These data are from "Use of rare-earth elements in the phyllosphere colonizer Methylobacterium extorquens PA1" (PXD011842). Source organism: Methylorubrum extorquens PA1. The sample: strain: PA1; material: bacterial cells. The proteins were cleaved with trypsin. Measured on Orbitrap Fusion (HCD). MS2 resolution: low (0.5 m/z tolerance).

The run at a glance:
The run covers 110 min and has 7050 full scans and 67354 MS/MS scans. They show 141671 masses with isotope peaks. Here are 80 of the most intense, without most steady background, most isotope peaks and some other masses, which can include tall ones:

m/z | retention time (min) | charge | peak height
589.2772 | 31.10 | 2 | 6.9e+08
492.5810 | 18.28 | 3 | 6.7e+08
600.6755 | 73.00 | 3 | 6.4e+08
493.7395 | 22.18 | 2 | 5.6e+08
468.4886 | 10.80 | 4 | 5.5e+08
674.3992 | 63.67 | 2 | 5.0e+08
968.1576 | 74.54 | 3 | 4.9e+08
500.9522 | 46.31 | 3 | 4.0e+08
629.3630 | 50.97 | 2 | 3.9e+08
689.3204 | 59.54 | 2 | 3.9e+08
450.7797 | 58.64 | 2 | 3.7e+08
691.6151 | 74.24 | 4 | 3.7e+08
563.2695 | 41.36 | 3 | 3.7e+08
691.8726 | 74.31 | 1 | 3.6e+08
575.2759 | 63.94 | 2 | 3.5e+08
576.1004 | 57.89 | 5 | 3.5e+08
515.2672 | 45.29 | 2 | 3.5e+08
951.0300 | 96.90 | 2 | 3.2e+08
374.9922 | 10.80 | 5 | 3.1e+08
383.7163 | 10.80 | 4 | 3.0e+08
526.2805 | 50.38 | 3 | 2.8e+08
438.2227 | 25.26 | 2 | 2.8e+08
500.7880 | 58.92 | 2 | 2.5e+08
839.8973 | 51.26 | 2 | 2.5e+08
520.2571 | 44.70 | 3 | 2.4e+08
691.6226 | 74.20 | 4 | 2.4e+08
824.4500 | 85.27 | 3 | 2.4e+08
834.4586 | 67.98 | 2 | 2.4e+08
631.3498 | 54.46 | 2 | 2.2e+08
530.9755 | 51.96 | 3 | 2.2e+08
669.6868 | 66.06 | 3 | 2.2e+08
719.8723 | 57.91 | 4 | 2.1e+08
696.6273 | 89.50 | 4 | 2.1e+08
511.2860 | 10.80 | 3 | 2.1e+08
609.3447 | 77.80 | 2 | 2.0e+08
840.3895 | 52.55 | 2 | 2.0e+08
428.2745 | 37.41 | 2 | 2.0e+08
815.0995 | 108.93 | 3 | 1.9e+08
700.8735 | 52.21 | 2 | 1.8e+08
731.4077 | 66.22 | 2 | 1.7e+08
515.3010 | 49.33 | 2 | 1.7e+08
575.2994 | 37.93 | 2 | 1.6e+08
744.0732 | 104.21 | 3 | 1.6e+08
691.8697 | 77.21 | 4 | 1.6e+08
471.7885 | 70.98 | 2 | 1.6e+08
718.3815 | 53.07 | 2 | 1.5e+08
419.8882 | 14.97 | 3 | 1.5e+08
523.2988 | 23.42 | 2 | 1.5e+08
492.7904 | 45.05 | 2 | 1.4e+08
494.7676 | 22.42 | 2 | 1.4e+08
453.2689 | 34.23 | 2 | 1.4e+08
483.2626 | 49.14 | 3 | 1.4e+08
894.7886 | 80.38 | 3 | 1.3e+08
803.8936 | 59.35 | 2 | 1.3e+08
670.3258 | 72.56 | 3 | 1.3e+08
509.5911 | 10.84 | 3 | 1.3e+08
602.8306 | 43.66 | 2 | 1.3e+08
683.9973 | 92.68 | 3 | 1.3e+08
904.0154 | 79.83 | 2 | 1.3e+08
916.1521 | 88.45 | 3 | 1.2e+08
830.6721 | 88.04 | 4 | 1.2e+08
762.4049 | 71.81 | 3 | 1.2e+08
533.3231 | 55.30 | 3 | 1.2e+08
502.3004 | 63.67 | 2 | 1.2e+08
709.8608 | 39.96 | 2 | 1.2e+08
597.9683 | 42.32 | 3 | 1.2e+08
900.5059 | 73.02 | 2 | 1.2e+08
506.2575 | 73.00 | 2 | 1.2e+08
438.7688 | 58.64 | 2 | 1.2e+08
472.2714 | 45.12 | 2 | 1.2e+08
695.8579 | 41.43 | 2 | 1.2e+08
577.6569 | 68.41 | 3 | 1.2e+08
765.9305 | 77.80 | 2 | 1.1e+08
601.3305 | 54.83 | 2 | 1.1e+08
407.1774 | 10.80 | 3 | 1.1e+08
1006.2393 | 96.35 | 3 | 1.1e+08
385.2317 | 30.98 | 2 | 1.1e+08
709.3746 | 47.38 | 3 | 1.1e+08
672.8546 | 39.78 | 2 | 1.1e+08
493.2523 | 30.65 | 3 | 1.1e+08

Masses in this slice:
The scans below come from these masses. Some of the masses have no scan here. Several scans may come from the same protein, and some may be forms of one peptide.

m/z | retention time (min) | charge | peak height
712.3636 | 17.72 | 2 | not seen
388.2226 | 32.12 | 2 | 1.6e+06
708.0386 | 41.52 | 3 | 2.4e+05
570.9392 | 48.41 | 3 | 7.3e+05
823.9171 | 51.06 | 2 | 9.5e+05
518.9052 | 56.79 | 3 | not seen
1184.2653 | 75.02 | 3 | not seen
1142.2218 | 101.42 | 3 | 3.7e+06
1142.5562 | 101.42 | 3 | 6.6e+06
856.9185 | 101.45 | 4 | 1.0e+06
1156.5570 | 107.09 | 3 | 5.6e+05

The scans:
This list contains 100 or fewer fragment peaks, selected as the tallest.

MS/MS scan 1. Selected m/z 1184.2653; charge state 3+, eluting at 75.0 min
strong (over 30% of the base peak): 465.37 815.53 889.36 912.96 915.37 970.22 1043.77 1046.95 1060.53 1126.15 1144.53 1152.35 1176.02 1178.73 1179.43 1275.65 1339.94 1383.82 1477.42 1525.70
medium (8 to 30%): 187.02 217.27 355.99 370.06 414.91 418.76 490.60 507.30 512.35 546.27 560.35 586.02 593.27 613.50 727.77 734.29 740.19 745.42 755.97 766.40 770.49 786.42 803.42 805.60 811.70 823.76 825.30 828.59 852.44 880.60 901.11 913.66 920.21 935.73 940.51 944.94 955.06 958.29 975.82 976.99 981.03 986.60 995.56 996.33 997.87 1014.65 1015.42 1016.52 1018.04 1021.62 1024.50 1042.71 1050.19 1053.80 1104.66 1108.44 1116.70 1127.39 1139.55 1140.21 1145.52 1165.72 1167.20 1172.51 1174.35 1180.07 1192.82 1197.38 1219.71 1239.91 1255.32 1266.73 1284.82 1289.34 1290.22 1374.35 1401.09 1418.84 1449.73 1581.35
Assignments: [(560.35, "y6"), (915.37, "y9"), (1043.77, "y10"), (1239.91, "y22++"), (1289.34, "y23++"), (1339.94, "y24++"), (1418.84, "y26++"), (1525.70, "y28++"), (1060.53, "y29+++"), (786.42, "b8"), (1275.65, "b13"), (815.53, "b16++"), (889.36, "b17++"), (1178.73, "precursor-H2O+++")]
Best candidate: ATSIQVDASTVSDPEKFKQFQEAQNQLSGALGR
Estimated confidence: 90%
Source protein: LemA family protein (BK022_00730, A0A1S1P5F0, Methylorubrum extorquens)

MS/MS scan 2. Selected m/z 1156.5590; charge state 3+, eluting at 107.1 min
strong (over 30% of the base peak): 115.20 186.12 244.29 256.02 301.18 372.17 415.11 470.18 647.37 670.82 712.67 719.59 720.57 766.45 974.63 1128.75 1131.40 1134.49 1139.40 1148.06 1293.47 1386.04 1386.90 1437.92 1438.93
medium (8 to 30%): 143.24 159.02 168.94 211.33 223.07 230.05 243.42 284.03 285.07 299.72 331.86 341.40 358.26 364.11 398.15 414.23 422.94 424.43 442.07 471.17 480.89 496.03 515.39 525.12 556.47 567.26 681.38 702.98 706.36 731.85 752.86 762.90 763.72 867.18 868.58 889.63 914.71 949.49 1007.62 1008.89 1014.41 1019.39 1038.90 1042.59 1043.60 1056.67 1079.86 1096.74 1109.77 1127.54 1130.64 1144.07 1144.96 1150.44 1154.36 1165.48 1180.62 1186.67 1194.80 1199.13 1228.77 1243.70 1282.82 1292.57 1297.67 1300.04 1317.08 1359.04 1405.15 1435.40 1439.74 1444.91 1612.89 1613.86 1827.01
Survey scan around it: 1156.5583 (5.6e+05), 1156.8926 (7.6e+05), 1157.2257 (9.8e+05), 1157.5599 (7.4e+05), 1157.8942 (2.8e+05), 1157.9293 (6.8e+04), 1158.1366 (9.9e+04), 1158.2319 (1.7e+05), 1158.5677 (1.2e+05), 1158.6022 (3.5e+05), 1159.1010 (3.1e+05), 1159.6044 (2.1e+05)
Assignments: [(244.29, "y2"), (1243.70, "y10"), (1437.92, "y12"), (719.59, "y12++"), (1127.54, "y19++"), (1228.77, "y21++"), (1386.04, "y25++"), (115.20, "b1"), (186.12, "b2"), (301.18, "b3"), (415.11, "b4"), (1612.89, "b29++"), (398.15, "b4-NH3"), (681.38, "b6-NH3"), (159.02, "imm. W"), (1438.93, "y12 iso1")]
Best candidate: (+43.01)-AADNPWGEGATTLEWTLSSPPPFHQFETLPK
Estimated confidence: 40%
Source protein: Cytochrome c oxidase subunit 1 (Mchl_3586, B7KVJ8, Methylorubrum extorquens), if the peptide is right

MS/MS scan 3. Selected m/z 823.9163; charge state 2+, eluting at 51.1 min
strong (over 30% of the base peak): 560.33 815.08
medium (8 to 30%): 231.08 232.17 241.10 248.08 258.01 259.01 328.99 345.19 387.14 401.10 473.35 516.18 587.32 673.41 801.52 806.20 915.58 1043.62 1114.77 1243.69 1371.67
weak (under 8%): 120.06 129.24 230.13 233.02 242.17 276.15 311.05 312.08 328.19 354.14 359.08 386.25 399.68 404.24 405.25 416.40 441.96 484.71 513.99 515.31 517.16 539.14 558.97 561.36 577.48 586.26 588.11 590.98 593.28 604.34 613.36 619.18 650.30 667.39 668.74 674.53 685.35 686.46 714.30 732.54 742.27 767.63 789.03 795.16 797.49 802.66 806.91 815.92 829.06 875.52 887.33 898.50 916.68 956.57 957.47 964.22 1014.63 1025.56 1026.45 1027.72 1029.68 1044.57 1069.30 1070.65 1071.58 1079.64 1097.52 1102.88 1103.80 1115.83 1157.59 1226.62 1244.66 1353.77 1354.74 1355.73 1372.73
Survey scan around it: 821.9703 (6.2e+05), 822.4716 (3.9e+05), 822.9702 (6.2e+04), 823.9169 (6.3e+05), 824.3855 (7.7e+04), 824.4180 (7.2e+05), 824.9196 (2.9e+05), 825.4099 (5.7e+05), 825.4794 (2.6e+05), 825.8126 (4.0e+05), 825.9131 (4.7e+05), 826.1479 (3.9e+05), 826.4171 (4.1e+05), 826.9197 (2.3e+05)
Relative to scan 1, the neutral mass is about 1903.96 Da lighter. The peaks in common include that scan's y6, y9 and y10.
Assignments: [(232.17, "y2"), (345.19, "y3"), (416.40, "y4"), (473.35, "y5"), (560.33, "y6"), (673.41, "y7"), (801.52, "y8"), (915.58, "y9"), (1043.62, "y10"), (1114.77, "y11"), (1243.69, "y12"), (1371.67, "y13"), (276.15, "b2"), (404.24, "b3"), (604.34, "b5"), (898.50, "y9-NH3"), (1025.56, "y10-H2O"), (1226.62, "y12-NH3"), (1353.77, "y13-H2O"), (1354.74, "y13-NH3"), (259.01, "b2-NH3"), (386.25, "b3-H2O"), (387.14, "b3-NH3"), (515.31, "b4-H2O"), (516.18, "b4-NH3"), (586.26, "b5-H2O"), (587.32, "b5-NH3"), (714.30, "b6-H2O"), (957.47, "b8-NH3"), (1157.59, "b10-NH3"), (248.08, "a2"), (815.08, "precursor-H2O++"), (120.06, "imm. F"), (517.16, "b4-NH3 iso1"), (561.36, "y6 iso1"), (674.53, "y7 iso1"), (802.66, "y8 iso1"), (916.68, "y9 iso1"), (1044.57, "y10 iso1"), (1115.83, "y11 iso1"), (1244.66, "y12 iso1"), (1355.73, "y13-NH3 iso1"), (1372.73, "y13 iso1")]
Best candidate: QFQEAQNQLSGALGR
Estimated confidence: 99%
Source protein: LemA family protein (BK022_00730, A0A1S1P5F0, Methylorubrum extorquens)

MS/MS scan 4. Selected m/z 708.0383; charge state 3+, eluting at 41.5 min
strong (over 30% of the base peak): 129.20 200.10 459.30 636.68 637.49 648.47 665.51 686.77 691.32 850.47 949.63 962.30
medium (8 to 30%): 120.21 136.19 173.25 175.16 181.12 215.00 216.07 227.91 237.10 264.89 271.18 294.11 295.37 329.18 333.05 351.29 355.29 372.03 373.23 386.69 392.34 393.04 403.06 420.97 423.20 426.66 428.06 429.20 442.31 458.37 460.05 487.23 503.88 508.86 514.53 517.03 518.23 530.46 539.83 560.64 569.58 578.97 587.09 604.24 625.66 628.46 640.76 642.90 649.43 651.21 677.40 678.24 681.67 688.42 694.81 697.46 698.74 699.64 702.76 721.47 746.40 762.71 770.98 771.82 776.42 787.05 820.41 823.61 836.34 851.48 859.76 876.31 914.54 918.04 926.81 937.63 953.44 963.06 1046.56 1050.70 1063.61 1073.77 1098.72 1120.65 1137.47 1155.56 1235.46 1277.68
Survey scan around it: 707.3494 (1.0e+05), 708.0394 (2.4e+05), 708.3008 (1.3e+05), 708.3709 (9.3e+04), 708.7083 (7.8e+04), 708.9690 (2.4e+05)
Assignments: [(294.11, "y2"), (648.47, "y5"), (850.47, "y7"), (949.63, "y8"), (1050.70, "y9"), (1137.47, "y10"), (569.58, "y10++"), (876.31, "y16++"), (926.81, "y17++"), (962.30, "y18++"), (200.10, "b2"), (271.18, "b3"), (136.19, "b3++"), (459.30, "b5"), (914.54, "b9"), (636.68, "b13++"), (129.20, "y1-H2O"), (442.31, "b5-NH3 or y12+++"), (120.21, "imm. F"), (649.43, "y5 iso1")]
Best candidate: AKATSIQVDASTVSDPEKFK
Estimated confidence: 99%
Source protein: LemA family protein (BK022_00730, A0A1S1P5F0, Methylorubrum extorquens)

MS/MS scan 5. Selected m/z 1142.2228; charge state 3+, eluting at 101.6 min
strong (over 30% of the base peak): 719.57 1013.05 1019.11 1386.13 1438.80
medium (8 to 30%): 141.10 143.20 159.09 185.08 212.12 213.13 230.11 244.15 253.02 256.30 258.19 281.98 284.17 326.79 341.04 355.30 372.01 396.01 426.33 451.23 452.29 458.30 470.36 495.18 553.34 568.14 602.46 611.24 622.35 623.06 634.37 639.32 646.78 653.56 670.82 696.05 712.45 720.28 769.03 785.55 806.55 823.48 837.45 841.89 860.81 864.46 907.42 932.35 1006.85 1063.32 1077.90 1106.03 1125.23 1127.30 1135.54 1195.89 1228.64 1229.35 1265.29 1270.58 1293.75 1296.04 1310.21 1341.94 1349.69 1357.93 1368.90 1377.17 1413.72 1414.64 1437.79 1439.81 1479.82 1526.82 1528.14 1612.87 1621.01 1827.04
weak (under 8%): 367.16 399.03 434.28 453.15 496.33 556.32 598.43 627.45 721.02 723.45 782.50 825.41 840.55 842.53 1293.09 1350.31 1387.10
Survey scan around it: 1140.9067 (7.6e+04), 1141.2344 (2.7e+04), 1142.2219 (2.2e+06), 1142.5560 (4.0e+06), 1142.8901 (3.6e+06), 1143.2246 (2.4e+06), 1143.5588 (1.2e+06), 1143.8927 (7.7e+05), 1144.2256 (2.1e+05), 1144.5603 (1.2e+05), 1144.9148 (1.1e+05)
Assignments: [(244.15, "y2"), (458.30, "y4"), (622.35, "y10++"), (670.82, "y11++"), (1437.79, "y12"), (719.57, "y12++"), (806.55, "y14++"), (1006.85, "y17++"), (1228.64, "y21++"), (1293.09, "y23++"), (1386.13, "y25++"), (143.20, "b2"), (258.19, "b3"), (372.01, "b4"), (712.45, "b7"), (1413.72, "b14"), (907.42, "b17++"), (451.23, "b5-H2O"), (841.89, "b16-H2O++"), (159.09, "imm. W")]
Best candidate: AADNPWGEGATTLEWTLSSPPPFHQFETLPK
Estimated confidence: 99%
Source protein: Cytochrome c oxidase subunit 1 (Mchl_3586, B7KVJ8, Methylorubrum extorquens)

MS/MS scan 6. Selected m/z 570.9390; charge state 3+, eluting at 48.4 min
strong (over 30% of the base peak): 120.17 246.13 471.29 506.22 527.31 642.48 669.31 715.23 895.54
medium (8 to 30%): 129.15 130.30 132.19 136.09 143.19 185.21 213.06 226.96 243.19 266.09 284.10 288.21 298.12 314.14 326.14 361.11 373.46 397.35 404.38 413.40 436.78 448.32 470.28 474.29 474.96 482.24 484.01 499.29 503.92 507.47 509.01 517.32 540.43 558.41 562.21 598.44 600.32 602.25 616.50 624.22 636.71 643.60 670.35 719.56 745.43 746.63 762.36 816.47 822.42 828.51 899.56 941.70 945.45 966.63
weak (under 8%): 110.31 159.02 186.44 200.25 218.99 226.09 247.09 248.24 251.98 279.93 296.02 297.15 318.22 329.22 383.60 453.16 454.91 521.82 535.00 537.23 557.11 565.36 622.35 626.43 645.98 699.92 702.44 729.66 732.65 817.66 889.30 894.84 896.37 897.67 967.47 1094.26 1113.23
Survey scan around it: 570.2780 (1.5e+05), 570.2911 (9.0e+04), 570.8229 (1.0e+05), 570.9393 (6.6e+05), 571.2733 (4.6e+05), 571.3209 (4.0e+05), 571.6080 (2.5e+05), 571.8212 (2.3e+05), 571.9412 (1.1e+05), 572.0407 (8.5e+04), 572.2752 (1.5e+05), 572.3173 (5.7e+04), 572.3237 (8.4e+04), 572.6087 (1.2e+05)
Assignments: [(284.10, "y2"), (470.28, "y3"), (527.31, "y4"), (598.44, "y5"), (745.43, "y6"), (816.47, "y7"), (945.45, "y8"), (521.82, "y9++"), (506.22, "b4"), (669.31, "b5"), (895.54, "b7"), (448.32, "b7++"), (966.63, "b8"), (484.01, "b8++"), (474.96, "b8-H2O++"), (129.15, "a1 or y1-H2O"), (110.31, "imm. H"), (120.17, "imm. F"), (136.09, "imm. Y"), (159.02, "imm. W"), (670.35, "b5 iso1"), (746.63, "y6 iso1"), (817.66, "y7 iso1"), (896.37, "b7 iso1"), (967.47, "b8 iso1")]
Best candidate: RYADYPEAFAGWHK
Estimated confidence: 99%
Source protein: Cytochrome c oxidase subunit 1 (Mchl_3586, B7KVJ8, Methylorubrum extorquens)

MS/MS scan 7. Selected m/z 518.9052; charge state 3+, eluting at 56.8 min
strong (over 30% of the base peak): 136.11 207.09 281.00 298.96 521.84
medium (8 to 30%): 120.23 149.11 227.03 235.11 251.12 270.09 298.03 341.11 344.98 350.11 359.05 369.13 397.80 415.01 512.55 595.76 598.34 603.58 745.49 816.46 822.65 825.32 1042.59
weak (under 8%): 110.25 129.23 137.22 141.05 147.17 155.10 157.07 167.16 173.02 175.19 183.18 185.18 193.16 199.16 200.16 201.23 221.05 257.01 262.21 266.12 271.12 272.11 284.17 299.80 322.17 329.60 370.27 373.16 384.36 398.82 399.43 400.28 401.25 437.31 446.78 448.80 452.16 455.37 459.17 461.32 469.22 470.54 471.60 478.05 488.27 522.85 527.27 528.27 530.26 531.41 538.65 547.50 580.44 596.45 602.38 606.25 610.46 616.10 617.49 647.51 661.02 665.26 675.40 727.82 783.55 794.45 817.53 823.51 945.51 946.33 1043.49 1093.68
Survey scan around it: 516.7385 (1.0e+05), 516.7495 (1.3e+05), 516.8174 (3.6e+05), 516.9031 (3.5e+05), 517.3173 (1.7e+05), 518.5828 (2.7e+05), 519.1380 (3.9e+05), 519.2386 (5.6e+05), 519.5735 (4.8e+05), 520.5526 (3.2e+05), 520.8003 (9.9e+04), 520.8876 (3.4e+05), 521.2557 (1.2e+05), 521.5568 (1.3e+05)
Against scan 6, the neutral mass is about 156.10 Da lighter. The peaks in common include that scan's y2, y4, y5, y6, y7, y8 and y9++. Shifted by that mass: scan 6's b4 to 350.11 (b3 here).
Assignments: [(147.17, "y1"), (284.17, "y2"), (527.27, "y4"), (598.34, "y5"), (745.49, "y6"), (816.46, "y7"), (945.51, "y8"), (1042.59, "y9"), (521.84, "y9++"), (603.58, "y10++"), (235.11, "b2"), (350.11, "b3"), (207.09, "a2"), (322.17, "a3"), (120.23, "imm. F"), (136.11, "imm. Y"), (817.53, "y7 iso1"), (946.33, "y8 iso1"), (1043.49, "y9 iso1")]
Best candidate: YADYPEAFAGWHK
Estimated confidence: 99%
Source protein: Cytochrome c oxidase subunit 1 (Mchl_3586, B7KVJ8, Methylorubrum extorquens)

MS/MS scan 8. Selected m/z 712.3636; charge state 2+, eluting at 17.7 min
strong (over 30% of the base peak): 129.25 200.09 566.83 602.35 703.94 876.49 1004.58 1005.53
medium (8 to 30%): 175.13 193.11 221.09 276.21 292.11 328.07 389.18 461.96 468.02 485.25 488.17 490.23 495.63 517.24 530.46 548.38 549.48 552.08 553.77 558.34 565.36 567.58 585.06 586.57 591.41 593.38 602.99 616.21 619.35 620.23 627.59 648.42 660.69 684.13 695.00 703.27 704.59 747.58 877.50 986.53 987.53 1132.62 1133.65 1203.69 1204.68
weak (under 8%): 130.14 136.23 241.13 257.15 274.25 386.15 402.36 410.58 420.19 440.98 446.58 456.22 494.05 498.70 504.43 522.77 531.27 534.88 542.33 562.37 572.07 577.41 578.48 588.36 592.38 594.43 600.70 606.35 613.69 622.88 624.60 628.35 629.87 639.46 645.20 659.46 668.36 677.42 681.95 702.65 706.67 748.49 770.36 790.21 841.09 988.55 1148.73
Assignments: [(175.13, "y1"), (276.21, "y2"), (389.18, "y3"), (490.23, "y4"), (619.35, "y5"), (876.49, "y7"), (1004.58, "y8"), (1132.62, "y9"), (566.83, "y9++"), (1203.69, "y10"), (684.13, "y11++"), (221.09, "b2"), (292.11, "b3"), (420.19, "b4"), (548.38, "b5"), (677.42, "b6"), (986.53, "y8-H2O"), (274.25, "b3-H2O"), (402.36, "b4-H2O"), (659.46, "b6-H2O"), (193.11, "a2"), (602.35, "y10++ or y5-NH3"), (703.27, "precursor-H2O++"), (136.23, "imm. Y"), (620.23, "y5 iso1"), (877.50, "y7 iso1"), (1005.53, "y8 iso1"), (1133.65, "y9 iso1"), (1204.68, "y10 iso1")]
Best candidate: GYAKQEQETLTR
Estimated confidence: 99%
Source protein: LemA family protein (BK022_00730, A0A1S1P5F0, Methylorubrum extorquens)

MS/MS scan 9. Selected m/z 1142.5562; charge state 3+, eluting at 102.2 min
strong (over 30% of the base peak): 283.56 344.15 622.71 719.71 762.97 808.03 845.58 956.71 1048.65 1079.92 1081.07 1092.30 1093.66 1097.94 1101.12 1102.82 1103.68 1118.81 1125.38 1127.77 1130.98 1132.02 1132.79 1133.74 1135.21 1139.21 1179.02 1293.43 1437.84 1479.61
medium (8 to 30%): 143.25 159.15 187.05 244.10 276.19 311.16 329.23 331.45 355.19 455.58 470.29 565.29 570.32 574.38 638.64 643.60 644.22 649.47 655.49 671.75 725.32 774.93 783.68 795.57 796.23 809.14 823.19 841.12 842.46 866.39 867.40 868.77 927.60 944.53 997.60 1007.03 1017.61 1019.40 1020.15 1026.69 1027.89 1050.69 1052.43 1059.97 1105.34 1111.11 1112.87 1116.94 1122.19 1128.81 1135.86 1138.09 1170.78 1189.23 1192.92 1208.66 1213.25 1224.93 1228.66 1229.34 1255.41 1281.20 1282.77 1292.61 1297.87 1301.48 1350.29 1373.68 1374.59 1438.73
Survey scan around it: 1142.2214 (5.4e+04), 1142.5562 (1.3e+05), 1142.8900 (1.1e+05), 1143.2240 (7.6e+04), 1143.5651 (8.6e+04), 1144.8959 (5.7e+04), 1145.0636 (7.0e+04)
Assignments: [(244.10, "y2"), (1437.84, "y12"), (762.97, "y13++"), (1127.77, "y19++"), (1228.66, "y21++"), (1292.61, "y23++"), (143.25, "b2"), (355.19, "b4-NH3"), (1052.43, "b11-H2O"), (1118.81, "y30+++ or y19-H2O++"), (159.15, "imm. W"), (1438.73, "y12 iso1")]
Best candidate: AADNPWGEGATTLEWTLSSPPPFHQFETLPK at M+1
Estimated confidence: 70%
Source protein: Cytochrome c oxidase subunit 1 (Mchl_3586, B7KVJ8, Methylorubrum extorquens), if the peptide is right

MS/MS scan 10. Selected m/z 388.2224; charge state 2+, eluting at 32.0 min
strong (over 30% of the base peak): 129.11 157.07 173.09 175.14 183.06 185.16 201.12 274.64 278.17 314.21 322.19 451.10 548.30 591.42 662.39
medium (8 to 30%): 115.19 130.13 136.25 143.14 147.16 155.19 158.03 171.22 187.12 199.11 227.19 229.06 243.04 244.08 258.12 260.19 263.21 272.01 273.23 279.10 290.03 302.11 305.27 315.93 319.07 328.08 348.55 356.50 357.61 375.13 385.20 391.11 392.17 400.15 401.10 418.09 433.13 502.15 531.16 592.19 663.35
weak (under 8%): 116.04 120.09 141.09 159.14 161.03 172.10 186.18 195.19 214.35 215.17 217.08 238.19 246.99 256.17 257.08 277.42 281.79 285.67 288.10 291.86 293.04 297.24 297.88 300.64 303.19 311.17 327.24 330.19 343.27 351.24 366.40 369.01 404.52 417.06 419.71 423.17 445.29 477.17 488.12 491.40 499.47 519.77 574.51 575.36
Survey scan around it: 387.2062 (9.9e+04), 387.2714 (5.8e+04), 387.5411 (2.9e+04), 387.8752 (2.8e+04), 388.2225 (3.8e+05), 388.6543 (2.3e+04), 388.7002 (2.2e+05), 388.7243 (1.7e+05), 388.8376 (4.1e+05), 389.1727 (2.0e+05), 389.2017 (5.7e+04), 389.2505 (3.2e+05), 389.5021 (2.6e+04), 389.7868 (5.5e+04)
Assignments: -
Best candidate: none found

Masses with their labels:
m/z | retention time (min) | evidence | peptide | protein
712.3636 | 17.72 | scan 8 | GYAKQEQETLTR | LemA family protein (A0A1S1P5F0)
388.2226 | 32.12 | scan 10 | not assigned | -
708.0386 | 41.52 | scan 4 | AKATSIQVDASTVSDPEKFK | LemA family protein (A0A1S1P5F0)
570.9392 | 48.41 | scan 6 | RYADYPEAFAGWHK | Cytochrome c oxidase subunit 1 (B7KVJ8)
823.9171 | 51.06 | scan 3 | QFQEAQNQLSGALGR | LemA family protein (A0A1S1P5F0)
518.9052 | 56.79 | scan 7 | YADYPEAFAGWHK | Cytochrome c oxidase subunit 1 (B7KVJ8)
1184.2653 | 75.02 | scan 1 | ATSIQVDASTVSDPEKFKQFQEAQNQLSGALGR | LemA family protein (A0A1S1P5F0)
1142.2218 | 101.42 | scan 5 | AADNPWGEGATTLEWTLSSPPPFHQFETLPK | Cytochrome c oxidase subunit 1 (B7KVJ8)
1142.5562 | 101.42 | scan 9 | AADNPWGEGATTLEWTLSSPPPFHQFETLPK at M+1 (uncertain) | Cytochrome c oxidase subunit 1 (B7KVJ8), if the peptide is right
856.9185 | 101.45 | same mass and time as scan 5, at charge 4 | AADNPWGEGATTLEWTLSSPPPFHQFETLPK | Cytochrome c oxidase subunit 1 (B7KVJ8)
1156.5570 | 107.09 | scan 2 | (+43.01)-AADNPWGEGATTLEWTLSSPPPFHQFETLPK (only a guess) | Cytochrome c oxidase subunit 1 (B7KVJ8), if the peptide is right

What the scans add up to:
- Scans 1, 3, 4 and 8: 4 peptides of LemA family protein (BK022_00730, A0A1S1P5F0, Methylorubrum extorquens). These scans cover residues 75-86 and 92-126 of its 211 residues.
- Scans 5, 6 and 7: 3 peptides of Cytochrome c oxidase subunit 1 (Mchl_3586, B7KVJ8, Methylorubrum extorquens). These scans cover residues 462-475 and 505-535 of its 542 residues. Scans 2 and 9 may belong here too.